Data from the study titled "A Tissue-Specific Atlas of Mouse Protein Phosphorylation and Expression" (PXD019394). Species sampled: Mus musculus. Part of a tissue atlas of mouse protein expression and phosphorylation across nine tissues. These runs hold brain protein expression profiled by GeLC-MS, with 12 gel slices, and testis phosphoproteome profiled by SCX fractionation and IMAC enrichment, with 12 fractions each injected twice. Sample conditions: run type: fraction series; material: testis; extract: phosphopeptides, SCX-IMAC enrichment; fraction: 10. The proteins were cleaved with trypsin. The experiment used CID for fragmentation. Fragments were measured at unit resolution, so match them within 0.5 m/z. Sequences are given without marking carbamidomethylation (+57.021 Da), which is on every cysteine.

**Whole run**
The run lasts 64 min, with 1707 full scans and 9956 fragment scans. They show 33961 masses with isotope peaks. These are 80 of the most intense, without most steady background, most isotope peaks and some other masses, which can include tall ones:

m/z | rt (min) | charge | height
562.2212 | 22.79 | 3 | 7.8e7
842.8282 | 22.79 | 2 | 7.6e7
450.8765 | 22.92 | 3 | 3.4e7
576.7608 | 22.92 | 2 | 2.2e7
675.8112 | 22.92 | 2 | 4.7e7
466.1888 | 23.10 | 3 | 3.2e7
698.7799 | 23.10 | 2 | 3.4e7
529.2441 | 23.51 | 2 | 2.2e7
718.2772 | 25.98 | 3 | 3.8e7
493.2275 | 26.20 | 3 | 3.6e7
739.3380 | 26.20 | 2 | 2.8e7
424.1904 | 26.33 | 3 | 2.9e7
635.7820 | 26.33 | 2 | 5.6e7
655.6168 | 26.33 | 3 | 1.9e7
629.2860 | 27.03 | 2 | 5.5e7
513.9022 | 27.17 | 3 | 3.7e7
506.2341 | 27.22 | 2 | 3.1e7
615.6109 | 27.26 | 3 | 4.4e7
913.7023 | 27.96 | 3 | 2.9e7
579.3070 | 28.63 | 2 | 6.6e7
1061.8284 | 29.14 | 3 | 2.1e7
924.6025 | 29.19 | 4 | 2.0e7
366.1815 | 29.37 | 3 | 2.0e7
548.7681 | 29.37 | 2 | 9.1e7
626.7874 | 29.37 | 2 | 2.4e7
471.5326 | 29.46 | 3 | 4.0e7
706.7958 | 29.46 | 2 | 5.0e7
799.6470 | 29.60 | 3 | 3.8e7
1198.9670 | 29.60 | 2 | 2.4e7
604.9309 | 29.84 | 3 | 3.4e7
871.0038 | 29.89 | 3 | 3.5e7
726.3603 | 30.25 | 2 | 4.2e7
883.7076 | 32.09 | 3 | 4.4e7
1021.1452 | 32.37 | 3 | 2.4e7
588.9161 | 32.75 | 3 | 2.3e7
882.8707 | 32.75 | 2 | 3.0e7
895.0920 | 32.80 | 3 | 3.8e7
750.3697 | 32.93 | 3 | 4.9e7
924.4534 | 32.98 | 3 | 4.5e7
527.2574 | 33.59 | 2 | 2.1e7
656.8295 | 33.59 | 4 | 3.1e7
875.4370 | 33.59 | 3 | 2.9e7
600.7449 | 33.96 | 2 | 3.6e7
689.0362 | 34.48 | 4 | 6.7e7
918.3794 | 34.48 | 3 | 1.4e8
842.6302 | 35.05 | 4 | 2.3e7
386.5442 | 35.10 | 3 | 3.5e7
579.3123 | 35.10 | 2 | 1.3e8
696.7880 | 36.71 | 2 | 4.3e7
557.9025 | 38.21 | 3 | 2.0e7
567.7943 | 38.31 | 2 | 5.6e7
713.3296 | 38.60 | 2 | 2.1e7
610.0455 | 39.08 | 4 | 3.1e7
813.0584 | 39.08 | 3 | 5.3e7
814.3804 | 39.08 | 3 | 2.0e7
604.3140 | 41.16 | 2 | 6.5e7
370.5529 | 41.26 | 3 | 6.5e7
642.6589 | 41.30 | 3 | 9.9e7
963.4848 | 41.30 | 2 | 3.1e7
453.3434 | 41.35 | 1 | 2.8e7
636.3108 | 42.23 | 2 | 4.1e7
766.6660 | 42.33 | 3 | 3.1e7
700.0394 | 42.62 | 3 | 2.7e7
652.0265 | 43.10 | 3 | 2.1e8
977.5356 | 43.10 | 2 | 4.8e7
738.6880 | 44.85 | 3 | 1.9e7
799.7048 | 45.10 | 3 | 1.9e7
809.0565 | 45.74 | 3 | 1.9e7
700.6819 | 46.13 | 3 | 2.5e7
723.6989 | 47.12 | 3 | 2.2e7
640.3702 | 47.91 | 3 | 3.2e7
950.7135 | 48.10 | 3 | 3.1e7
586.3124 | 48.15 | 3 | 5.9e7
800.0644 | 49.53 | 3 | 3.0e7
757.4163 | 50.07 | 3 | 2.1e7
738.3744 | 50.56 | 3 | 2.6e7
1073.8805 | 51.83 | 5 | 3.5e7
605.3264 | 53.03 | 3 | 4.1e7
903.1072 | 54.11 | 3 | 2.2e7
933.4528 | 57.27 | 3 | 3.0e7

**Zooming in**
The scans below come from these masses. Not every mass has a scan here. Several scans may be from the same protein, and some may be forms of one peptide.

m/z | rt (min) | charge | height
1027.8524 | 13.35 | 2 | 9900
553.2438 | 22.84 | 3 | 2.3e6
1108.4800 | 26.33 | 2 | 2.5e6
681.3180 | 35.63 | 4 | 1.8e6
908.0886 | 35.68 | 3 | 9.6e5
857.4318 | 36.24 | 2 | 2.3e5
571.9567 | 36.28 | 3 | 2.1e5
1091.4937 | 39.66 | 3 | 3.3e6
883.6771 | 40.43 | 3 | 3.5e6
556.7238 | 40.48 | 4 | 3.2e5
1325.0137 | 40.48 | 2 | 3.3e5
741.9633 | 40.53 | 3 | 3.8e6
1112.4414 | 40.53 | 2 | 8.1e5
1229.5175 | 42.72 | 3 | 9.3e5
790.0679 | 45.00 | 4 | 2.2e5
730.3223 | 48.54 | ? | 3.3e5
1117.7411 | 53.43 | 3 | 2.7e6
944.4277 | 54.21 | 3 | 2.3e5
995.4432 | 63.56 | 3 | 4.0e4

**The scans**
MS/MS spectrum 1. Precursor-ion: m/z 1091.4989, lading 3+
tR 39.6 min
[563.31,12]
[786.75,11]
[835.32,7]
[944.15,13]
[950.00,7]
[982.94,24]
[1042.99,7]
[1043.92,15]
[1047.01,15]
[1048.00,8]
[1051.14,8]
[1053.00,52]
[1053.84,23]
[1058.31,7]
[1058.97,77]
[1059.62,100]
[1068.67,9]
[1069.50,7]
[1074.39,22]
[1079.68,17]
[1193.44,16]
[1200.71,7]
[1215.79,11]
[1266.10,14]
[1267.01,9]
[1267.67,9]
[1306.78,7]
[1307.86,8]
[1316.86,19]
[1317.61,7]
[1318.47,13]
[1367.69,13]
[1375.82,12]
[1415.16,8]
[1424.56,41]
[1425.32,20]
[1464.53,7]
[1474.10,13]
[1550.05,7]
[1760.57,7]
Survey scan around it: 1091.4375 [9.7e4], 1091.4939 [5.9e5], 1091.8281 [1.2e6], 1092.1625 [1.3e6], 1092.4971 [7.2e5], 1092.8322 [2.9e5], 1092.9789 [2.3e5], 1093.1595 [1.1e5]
Identified fragments:
m/z 563.31: y5
m/z 786.75: y16-H3PO4 2+
m/z 835.32: y16 2+
m/z 944.15: y18-H3PO4 2+ or y26-H2O 3+
m/z 950.00: y26 3+
m/z 982.94: y27 3+
m/z 1043.92: y19 2+
m/z 1058.31: y10
m/z 1058.97: p-H3PO4 3+
m/z 1059.62: b18 2+
m/z 1193.44: b21 2+
m/z 1215.79: y22 2+
m/z 1266.10: y23 2+
m/z 1267.67: y24-H3PO4 2+
m/z 1306.78: b24-H3PO4 2+
m/z 1307.86: y24-H2O 2+
m/z 1316.86: y24 2+
m/z 1318.47: y25-H3PO4 2+ or y14-H3PO4
m/z 1415.16: y26-H2O 2+
m/z 1424.56: y26 2+
m/z 1464.53: y27-H2O 2+
m/z 1474.10: y27 2+
m/z 1550.05: b28 2+
Candidate: YYVNTTTNETTWERPSSSPGISAS(+79.97)PGPHR
Match confidence: uncertain
Could also be: YYVNTTTNETTWERPSSS(+79.97)PGISASPGPHR, outside chance; YYVNTTTNETTWERPSSSPGIS(+79.97)ASPGPHR, outside chance
These differ only in where the modification sits.

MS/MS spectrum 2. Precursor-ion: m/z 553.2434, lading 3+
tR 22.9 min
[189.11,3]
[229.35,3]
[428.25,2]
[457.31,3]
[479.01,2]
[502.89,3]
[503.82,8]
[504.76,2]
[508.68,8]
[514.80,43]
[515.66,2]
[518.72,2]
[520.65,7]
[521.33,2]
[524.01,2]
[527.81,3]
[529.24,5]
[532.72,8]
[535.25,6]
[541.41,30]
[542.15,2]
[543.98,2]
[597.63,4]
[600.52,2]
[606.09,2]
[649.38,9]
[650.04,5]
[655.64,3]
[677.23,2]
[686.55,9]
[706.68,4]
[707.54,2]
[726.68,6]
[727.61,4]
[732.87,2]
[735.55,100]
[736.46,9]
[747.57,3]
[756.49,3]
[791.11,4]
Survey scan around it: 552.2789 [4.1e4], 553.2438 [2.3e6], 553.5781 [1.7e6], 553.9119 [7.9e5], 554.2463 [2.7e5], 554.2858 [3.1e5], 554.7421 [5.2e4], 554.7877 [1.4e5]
Identified fragments:
m/z 189.11: b2
m/z 229.35: y4 2+
m/z 457.31: y4
m/z 508.68: b11-H2O 2+
m/z 541.41: y10 2+
m/z 649.38: y12 2+
m/z 686.55: y14-H3PO4 2+
m/z 735.55: y14 2+
m/z 756.49: b15 2+
Candidate: STGDSQNLGSSS(+79.97)PGRK
Match confidence: uncertain
Could also be: STGDSQNLGS(+79.97)SSPGRK, outside chance; STGDSQNLGSS(+79.97)SPGRK, outside chance
These differ only in where the modification sits.

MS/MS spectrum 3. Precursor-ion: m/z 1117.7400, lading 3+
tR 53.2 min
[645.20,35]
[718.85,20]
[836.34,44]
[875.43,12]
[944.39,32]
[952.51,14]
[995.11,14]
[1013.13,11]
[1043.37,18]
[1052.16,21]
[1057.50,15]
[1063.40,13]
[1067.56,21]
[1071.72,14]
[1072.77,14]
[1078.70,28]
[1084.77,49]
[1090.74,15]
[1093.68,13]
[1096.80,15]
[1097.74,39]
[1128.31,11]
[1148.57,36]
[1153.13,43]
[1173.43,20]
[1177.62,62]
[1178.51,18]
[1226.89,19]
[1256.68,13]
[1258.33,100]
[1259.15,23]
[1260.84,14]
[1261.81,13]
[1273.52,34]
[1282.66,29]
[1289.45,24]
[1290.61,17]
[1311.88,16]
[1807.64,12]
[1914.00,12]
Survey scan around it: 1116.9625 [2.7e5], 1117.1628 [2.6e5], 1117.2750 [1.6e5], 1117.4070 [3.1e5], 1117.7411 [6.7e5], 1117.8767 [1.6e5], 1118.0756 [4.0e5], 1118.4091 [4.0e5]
Identified fragments:
m/z 645.20: y11 2+
m/z 718.85: y12 2+
m/z 836.34: y7
m/z 1043.37: a8
m/z 1063.40: y9
m/z 1084.77: p-H3PO4 3+
m/z 1096.80: y18 2+
m/z 1258.33: b20 2+
m/z 1289.45: y11
m/z 1290.61: y11 isotope
Candidate: WTS(+79.97)DEEDKSS(+79.97)DDDDEFPELNGPFCAER with an M+1 precursor
Match confidence: outside chance
Could also be: WTS(+79.97)DEEDKS(+79.97)SDDDDEFPELNGPFCAER with an M+1 precursor, outside chance; WT(+79.97)SDEEDKSS(+79.97)DDDDEFPELNGPFCAER with an M+1 precursor, outside chance; WT(+79.97)SDEEDKS(+79.97)SDDDDEFPELNGPFCAER with an M+1 precursor, outside chance
These differ only in where the modification sits.

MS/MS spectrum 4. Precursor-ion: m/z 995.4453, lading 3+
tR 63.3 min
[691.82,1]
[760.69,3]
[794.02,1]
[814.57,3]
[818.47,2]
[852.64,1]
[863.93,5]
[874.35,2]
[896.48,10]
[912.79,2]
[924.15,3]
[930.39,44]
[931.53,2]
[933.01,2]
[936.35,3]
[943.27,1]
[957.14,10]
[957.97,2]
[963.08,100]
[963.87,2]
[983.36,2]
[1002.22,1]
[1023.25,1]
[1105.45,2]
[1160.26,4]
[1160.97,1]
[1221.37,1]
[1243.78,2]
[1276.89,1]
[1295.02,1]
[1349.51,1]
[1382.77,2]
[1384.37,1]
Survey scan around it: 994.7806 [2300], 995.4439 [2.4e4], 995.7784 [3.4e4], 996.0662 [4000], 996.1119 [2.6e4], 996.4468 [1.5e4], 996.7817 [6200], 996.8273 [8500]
Identified fragments:
m/z 818.47: y14 2+
m/z 896.48: y23-H2O 3+ or y23-NH3 3+
m/z 924.15: y16-H2O 2+
m/z 963.08: p-H3PO4 3+
m/z 1160.26: y20 2+
Candidate: S(+79.97)LMSS(+79.97)PEDLTKDFEELKAEEIDVAK
Match confidence: uncertain
Could also be: SLMS(+79.97)S(+79.97)PEDLTKDFEELKAEEIDVAK, outside chance; S(+79.97)LMS(+79.97)SPEDLTKDFEELKAEEIDVAK, outside chance
These differ only in where the modification sits.

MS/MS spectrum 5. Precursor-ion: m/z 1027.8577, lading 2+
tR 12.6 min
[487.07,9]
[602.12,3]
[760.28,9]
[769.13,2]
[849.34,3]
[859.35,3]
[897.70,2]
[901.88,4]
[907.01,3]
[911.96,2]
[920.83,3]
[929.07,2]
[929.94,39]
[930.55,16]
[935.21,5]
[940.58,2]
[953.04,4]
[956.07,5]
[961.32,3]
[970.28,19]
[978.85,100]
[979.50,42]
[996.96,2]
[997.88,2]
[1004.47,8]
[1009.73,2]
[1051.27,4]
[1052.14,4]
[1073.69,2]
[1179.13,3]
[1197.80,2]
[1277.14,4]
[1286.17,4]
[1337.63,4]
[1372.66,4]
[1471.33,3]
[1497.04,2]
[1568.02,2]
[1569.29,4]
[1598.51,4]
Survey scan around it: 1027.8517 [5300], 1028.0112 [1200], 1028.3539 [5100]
Identified fragments:
m/z 487.07: y4
m/z 602.12: y5
m/z 760.28: b7
m/z 769.13: y6
m/z 907.01: y15-H3PO4 2+
m/z 935.21: y16-H3PO4 2+
m/z 978.85: p-H3PO4 2+
m/z 1004.47: b9
m/z 1051.27: y8
m/z 1277.14: y10-H2O
m/z 1286.17: b11
m/z 1598.51: b14-H3PO4
Candidate: SGRQESDEDS(+79.97)DS(+79.97)DQPSR
Match confidence: probable

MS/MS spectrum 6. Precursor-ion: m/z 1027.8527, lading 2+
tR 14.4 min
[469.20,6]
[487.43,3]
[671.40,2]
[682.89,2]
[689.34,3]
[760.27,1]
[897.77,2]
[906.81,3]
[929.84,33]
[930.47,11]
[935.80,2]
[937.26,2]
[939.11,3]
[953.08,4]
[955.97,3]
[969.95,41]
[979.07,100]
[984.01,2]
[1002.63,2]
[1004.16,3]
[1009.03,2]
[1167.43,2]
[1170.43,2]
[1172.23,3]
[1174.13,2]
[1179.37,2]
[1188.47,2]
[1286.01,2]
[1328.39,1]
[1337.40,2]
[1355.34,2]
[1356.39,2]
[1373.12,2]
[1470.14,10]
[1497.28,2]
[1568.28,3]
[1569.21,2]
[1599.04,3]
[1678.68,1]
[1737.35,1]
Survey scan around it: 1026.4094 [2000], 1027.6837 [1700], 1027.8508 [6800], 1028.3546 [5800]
Identified fragments:
m/z 469.20: y4-H2O
m/z 906.81: y15-H3PO4 2+
m/z 953.08: y8-H3PO4
m/z 955.97: y15 2+
m/z 979.07: p-H3PO4 2+
m/z 1004.16: b9
m/z 1188.47: b11-H3PO4
m/z 1355.34: b12-H3PO4
m/z 1356.39: b12-H3PO4 isotope
m/z 1470.14: b13-H3PO4
m/z 1568.28: b13
m/z 1569.21: b13 isotope
Candidate: SGRQESDEDS(+79.97)DS(+79.97)DQPSR
Match confidence: probable

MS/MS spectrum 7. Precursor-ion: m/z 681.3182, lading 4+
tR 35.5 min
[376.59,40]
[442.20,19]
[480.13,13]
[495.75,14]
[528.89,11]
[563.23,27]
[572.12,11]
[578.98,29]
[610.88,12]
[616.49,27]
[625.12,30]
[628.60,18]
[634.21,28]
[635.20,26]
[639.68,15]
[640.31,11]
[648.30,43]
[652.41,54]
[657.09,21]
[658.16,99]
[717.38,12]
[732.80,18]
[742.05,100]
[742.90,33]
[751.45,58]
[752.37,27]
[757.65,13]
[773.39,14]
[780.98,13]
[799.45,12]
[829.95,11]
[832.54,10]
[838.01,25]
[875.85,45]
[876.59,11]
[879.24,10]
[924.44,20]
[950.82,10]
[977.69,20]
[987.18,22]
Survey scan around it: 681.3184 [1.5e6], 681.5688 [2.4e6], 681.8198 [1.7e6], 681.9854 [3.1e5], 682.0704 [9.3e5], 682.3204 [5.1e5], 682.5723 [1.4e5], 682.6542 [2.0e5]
Identified fragments:
m/z 376.59: y8 2+
m/z 442.20: b4
m/z 528.89: y11 2+
m/z 572.12: b11-H3PO4 2+
m/z 657.09: p-H3PO4 4+
m/z 658.16: b18 3+
m/z 742.05: y15 2+
m/z 751.45: y8
m/z 752.37: y8 isotope
m/z 832.54: y16 2+
m/z 838.01: y24 3+
m/z 875.85: y17 2+ or y25 3+
m/z 924.44: y18 2+
m/z 950.82: b17 2+
m/z 977.69: b18-H2O 2+
Candidate: PNDDTFGKPST(+79.97)PTEVPHAPGAPPQGK
Match confidence: uncertain
Could also be: PNDDTFGKPS(+79.97)TPTEVPHAPGAPPQGK, outside chance; PNDDTFGKPSTPT(+79.97)EVPHAPGAPPQGK, outside chance
These differ only in where the modification sits.

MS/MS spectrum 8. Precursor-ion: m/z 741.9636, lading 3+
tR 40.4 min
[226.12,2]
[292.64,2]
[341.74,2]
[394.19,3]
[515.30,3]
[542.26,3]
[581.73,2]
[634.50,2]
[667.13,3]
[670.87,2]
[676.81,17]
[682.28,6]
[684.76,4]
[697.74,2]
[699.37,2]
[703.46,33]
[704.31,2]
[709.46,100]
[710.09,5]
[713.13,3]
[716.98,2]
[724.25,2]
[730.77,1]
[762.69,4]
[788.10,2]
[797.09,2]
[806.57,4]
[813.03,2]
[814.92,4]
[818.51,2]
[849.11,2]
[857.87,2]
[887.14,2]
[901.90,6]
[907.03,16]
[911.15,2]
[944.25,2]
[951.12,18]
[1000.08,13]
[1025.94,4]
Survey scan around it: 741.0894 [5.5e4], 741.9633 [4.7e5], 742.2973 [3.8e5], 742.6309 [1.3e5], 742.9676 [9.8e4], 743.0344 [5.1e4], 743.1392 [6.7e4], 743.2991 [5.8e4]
Identified fragments:
m/z 292.64: y5-H3PO4 2+
m/z 394.19: b3-H2O
m/z 515.30: y4
m/z 542.26: b9-H3PO4 2+
m/z 682.28: y5
m/z 699.37: y6-H3PO4
m/z 709.46: p-H3PO4 3+
m/z 806.57: b13-H3PO4 2+
m/z 907.03: y14 2+
m/z 951.12: y15-H3PO4 2+
m/z 1000.08: y15 2+
Candidate: KPWS(+79.97)QCPGCVFDS(+79.97)PKDR
Match confidence: secure

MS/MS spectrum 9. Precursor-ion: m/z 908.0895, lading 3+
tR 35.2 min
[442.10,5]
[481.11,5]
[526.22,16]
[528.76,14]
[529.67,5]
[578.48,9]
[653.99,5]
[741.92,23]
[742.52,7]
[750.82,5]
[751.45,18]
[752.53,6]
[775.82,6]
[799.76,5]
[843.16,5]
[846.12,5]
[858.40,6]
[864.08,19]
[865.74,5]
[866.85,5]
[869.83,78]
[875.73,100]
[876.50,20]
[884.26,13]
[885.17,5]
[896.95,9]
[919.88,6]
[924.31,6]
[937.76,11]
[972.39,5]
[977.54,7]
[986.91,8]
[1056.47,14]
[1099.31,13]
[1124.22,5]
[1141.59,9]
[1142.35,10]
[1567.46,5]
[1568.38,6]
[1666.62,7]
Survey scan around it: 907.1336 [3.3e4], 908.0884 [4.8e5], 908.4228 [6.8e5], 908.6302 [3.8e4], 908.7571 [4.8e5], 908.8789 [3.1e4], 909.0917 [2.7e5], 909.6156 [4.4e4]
Identified fragments:
m/z 442.10: b4
m/z 526.22: y5
m/z 528.76: y11 2+
m/z 578.48: y12 2+ or y17-H2O 3+
m/z 741.92: y15 2+
m/z 751.45: y8
m/z 752.53: y8 isotope
m/z 858.40: b8-NH3
m/z 866.85: y17-H2O 2+
m/z 869.83: y25-H2O 3+
m/z 875.73: p-H3PO4 3+
m/z 924.31: y18 2+
m/z 937.76: b18-H3PO4 2+
m/z 972.39: b9
m/z 977.54: b18-H2O 2+
m/z 986.91: b18 2+
m/z 1056.47: y11
m/z 1099.31: b21 2+
m/z 1142.35: b11-H3PO4
m/z 1567.46: b14
m/z 1568.38: b14 isotope
m/z 1666.62: b15
Candidate: PNDDTFGKPST(+79.97)PTEVPHAPGAPPQGK
Match confidence: uncertain
Could also be: PNDDTFGKPS(+79.97)TPTEVPHAPGAPPQGK, outside chance; PNDDT(+79.97)FGKPSTPTEVPHAPGAPPQGK, outside chance
These differ only in where the modification sits.

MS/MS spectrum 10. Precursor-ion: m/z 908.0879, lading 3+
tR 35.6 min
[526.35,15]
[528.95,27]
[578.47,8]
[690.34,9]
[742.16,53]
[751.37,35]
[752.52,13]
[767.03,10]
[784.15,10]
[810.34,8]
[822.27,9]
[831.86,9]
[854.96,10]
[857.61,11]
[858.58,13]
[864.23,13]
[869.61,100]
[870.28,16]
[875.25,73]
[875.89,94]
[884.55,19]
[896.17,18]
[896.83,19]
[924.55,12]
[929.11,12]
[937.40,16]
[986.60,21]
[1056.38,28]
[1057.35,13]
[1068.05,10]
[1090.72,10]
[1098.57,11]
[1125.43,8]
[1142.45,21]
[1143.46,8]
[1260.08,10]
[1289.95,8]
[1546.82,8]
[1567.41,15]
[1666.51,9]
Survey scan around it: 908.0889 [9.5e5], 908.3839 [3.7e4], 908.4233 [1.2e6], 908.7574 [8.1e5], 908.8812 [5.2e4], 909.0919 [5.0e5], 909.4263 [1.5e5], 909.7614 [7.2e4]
Identified fragments:
m/z 526.35: y5
m/z 528.95: y11 2+ or y16 3+
m/z 578.47: y12 2+ or y17-H2O 3+
m/z 690.34: b6 or b19 3+
m/z 742.16: y15 2+
m/z 751.37: y8
m/z 752.52: y8 isotope
m/z 784.15: b14 2+
m/z 822.27: y9
m/z 924.55: y18 2+
m/z 937.40: b18-H3PO4 2+
m/z 986.60: b18 2+
m/z 1056.38: y11
m/z 1057.35: y11 isotope
m/z 1090.72: y21 2+
m/z 1098.57: b22-H3PO4 2+
m/z 1142.45: b11-H3PO4
m/z 1143.46: b11-H3PO4 isotope
m/z 1260.08: b24 2+
m/z 1567.41: b14
m/z 1666.51: b15
Candidate: PNDDTFGKPS(+79.97)TPTEVPHAPGAPPQGK
Match confidence: uncertain
Could also be: PNDDTFGKPST(+79.97)PTEVPHAPGAPPQGK, uncertain
These differ only in where the modification sits.

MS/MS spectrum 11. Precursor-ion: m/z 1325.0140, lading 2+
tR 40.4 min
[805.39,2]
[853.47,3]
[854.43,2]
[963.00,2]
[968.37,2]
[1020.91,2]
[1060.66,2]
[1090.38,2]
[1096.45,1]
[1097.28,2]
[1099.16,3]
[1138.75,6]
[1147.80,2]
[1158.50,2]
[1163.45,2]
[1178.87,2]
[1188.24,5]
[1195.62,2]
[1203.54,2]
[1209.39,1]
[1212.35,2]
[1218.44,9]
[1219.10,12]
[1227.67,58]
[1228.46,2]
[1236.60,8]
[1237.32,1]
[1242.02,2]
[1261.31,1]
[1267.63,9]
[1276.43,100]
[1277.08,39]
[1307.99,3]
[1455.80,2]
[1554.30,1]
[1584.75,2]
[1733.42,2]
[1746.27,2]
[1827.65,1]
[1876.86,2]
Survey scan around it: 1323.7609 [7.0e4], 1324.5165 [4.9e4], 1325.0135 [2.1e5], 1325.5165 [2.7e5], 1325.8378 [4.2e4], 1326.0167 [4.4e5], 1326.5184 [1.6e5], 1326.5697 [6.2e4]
Identified fragments:
m/z 805.39: y7
m/z 853.47: b7
m/z 968.37: b8
m/z 1138.75: b20-H3PO4 2+
m/z 1158.50: y10
m/z 1227.67: y11-H3PO4
m/z 1276.43: p-H3PO4 2+
m/z 1455.80: y13-H3PO4
Candidate: AFDFEKDDKDLS(+79.97)GS(+79.97)EEDVADEK
Match confidence: probable

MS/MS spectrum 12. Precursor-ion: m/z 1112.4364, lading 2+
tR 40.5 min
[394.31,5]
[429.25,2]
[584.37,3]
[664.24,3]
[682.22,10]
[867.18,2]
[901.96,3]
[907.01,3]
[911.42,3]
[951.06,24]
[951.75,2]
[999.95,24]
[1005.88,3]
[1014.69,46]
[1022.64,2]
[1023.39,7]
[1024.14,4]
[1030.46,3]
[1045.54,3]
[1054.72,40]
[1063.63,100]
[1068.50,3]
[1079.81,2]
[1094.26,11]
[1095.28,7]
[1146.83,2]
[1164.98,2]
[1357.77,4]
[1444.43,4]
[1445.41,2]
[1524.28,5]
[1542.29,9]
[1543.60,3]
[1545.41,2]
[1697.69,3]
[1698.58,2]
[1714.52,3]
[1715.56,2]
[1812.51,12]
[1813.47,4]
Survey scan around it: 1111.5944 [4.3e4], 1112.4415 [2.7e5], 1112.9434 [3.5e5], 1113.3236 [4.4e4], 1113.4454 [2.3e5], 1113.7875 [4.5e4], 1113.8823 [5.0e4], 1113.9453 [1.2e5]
Identified fragments: no assignments
Candidate: no peptide assigned

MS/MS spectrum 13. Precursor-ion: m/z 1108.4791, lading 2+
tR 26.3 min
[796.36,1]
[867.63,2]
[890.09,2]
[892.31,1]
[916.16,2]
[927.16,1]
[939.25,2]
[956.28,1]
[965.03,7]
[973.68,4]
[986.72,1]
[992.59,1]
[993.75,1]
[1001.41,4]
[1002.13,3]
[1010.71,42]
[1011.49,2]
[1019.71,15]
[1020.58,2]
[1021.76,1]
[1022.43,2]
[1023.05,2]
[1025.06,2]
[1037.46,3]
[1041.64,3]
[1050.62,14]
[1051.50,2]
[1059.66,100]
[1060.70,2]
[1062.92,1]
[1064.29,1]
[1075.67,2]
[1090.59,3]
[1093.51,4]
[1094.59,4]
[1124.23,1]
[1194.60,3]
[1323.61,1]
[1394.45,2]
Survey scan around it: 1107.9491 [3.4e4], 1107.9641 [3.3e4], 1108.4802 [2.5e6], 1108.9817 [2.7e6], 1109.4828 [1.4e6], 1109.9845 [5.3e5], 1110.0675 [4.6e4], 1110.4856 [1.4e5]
Identified fragments:
m/z 867.63: y8
m/z 890.09: y17-H3PO4 2+
m/z 1059.66: p-H3PO4 2+
m/z 1093.51: y10
m/z 1194.60: y11
Candidate: TAS(+79.97)EGS(+79.97)EAETPEAPKQPAKK
Match confidence: uncertain
Could also be: T(+79.97)ASEGS(+79.97)EAETPEAPKQPAKK, outside chance; TAS(+79.97)EGSEAET(+79.97)PEAPKQPAKK, outside chance; T(+79.97)AS(+79.97)EGSEAETPEAPKQPAKK, outside chance
These differ only in where the modification sits.

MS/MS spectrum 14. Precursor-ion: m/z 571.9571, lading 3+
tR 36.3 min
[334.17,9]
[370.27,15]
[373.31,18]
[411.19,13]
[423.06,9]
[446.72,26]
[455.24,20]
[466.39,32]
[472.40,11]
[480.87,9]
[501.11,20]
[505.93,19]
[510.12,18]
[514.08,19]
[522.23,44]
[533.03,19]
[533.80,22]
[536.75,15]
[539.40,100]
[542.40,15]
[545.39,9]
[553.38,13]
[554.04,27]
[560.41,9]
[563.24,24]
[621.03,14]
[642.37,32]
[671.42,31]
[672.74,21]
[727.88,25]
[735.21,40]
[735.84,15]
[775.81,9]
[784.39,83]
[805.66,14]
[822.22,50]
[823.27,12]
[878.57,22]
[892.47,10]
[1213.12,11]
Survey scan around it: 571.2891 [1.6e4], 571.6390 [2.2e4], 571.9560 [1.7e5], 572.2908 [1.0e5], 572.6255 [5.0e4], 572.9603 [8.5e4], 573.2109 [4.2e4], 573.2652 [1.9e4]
Identified fragments:
m/z 334.17: y6-H3PO4 2+
m/z 370.27: b3
m/z 373.31: y3
m/z 455.24: y8 2+
m/z 501.11: y4
m/z 514.08: b5
m/z 536.75: y9 2+
m/z 539.40: p-H3PO4 3+
m/z 642.37: b6
m/z 671.42: b12 2+
m/z 672.74: y12 2+
m/z 727.88: b13 2+
m/z 735.21: b14-H3PO4 2+
m/z 784.39: b14 2+
m/z 822.22: y7
m/z 823.27: y7 isotope
m/z 892.47: b8
Candidate: KQISGQYSGS(+79.97)PQLLK
Match confidence: secure

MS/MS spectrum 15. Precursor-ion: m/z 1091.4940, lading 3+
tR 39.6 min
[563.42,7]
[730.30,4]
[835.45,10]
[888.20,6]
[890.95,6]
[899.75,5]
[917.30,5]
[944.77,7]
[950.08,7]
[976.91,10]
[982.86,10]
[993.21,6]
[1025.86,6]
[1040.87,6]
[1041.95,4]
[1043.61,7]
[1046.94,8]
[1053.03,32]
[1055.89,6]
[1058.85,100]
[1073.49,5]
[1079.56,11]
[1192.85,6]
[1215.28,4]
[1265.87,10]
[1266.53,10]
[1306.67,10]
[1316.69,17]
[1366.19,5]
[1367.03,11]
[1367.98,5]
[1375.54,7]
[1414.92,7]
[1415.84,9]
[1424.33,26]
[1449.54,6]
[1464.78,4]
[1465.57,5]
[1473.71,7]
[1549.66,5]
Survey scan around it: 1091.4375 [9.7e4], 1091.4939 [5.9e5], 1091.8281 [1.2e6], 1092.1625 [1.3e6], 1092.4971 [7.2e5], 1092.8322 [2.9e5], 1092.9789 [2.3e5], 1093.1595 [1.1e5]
Identified fragments:
m/z 563.42: y5
m/z 730.30: y6
m/z 835.45: y16 2+
m/z 890.95: y17-H2O 2+
m/z 976.91: y27-H2O 3+
m/z 982.86: y27 3+
m/z 993.21: y18 2+
m/z 1043.61: y19 2+
m/z 1058.85: p-H3PO4 3+
m/z 1265.87: y23 2+
m/z 1306.67: b24-H3PO4 2+
m/z 1316.69: y24 2+
m/z 1367.03: y25 2+
m/z 1375.54: y26-H3PO4 2+
m/z 1415.84: y15-H3PO4 or y26-NH3 2+
m/z 1464.78: y27-H2O 2+
m/z 1473.71: y27 2+
m/z 1549.66: b28 2+
Candidate: YYVNTTTNETTWERPSSSPGISAS(+79.97)PGPHR
Match confidence: favoured
Could also be: YYVNTTTNETTWERPSSSPGIS(+79.97)ASPGPHR, outside chance; YYVNTTTNETTWERPSSS(+79.97)PGISASPGPHR, outside chance
These differ only in where the modification sits.

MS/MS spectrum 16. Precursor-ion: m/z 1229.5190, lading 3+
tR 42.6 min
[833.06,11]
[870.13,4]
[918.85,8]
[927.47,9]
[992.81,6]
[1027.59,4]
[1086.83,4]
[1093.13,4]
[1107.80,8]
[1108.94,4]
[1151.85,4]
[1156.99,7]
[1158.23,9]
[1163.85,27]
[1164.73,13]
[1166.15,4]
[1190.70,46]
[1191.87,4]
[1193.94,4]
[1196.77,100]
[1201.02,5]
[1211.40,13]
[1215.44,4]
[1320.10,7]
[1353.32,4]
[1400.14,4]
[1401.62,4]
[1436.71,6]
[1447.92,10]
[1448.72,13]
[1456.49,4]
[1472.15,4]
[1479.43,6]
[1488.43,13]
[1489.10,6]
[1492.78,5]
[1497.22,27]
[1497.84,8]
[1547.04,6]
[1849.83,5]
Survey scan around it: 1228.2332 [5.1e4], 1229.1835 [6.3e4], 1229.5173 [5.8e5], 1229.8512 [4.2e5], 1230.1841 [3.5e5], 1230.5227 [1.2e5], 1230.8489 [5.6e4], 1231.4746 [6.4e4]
Identified fragments:
m/z 833.06: y13 2+
m/z 870.13: y15-H3PO4 2+
m/z 918.85: y15 2+
m/z 927.47: y16-H3PO4 2+
m/z 1163.85: y20-H2O 2+ or y20-NH3 2+
m/z 1196.77: p-H3PO4 3+
m/z 1320.10: y23 2+
m/z 1448.72: y26 2+
m/z 1488.43: y27-H2O 2+ or y27-NH3 2+
m/z 1497.22: y27 2+
m/z 1849.83: b18
Candidate: YSDVEVPASVTGHSFASDGDSGTCS(+79.97)PLRHS(+79.97)FQK with an M+1 precursor
Match confidence: uncertain
Could also be: YSDVEVPASVTGHSFASDGDS(+79.97)GTCS(+79.97)PLRHSFQK with an M+1 precursor, outside chance; YSDVEVPASVTGHSFASDGDSGT(+79.97)CS(+79.97)PLRHSFQK with an M+1 precursor, outside chance; YSDVEVPASVTGHSFASDGDS(+79.97)GTCSPLRHS(+79.97)FQK with an M+1 precursor, outside chance
These differ only in where the modification sits.

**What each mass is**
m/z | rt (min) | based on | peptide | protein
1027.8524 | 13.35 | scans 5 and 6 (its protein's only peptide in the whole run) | SGRQESDEDS(+79.97)DS(+79.97)DQPSR | Ctr9 (rests on one peptide)
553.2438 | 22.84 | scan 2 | STGDSQNLGSSS(+79.97)PGRK (site uncertain) | Gas7
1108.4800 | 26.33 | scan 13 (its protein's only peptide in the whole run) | TAS(+79.97)EGS(+79.97)EAETPEAPKQPAKK (site uncertain) | Larp7 (rests on one peptide)
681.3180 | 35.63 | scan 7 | PNDDTFGKPST(+79.97)PTEVPHAPGAPPQGK (site uncertain) | Dmrt1
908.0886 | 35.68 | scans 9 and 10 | PNDDTFGKPST(+79.97)PTEVPHAPGAPPQGK (site uncertain) | Dmrt1
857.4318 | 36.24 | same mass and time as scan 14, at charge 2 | KQISGQYSGS(+79.97)PQLLK | Dock7
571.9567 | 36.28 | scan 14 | KQISGQYSGS(+79.97)PQLLK | Dock7
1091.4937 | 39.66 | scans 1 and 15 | YYVNTTTNETTWERPSSSPGISAS(+79.97)PGPHR (site uncertain) | Gas7
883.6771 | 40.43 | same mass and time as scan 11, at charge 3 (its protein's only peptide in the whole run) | AFDFEKDDKDLS(+79.97)GS(+79.97)EEDVADEK | Sycp3 (rests on one peptide)
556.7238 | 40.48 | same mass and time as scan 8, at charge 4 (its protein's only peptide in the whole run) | KPWS(+79.97)QCPGCVFDS(+79.97)PKDR | Fam170a (rests on one peptide)
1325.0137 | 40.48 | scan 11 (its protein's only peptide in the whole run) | AFDFEKDDKDLS(+79.97)GS(+79.97)EEDVADEK | Sycp3 (rests on one peptide)
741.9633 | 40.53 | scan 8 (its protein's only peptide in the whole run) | KPWS(+79.97)QCPGCVFDS(+79.97)PKDR | Fam170a (rests on one peptide)
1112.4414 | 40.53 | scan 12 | no label | -
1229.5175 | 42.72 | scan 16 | YSDVEVPASVTGHSFASDGDSGTCS(+79.97)PLRHS(+79.97)FQK with an M+1 precursor (only a guess) | Add1, if the peptide is right
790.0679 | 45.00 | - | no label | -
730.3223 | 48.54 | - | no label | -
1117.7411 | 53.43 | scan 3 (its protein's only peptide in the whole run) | WTS(+79.97)DEEDKSS(+79.97)DDDDEFPELNGPFCAER with an M+1 precursor (only a guess) | Lrrc46, if the peptide is right (rests on one peptide)
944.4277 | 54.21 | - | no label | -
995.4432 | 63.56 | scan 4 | S(+79.97)LMSS(+79.97)PEDLTKDFEELKAEEIDVAK (site uncertain) | Map1b

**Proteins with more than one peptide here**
- Scans 1, 2 and 15: 2 peptides of Growth arrest-specific protein 7 (Gas7, F6QB26). These scans cover residues 94-122 and 152-167 of its 476 residues.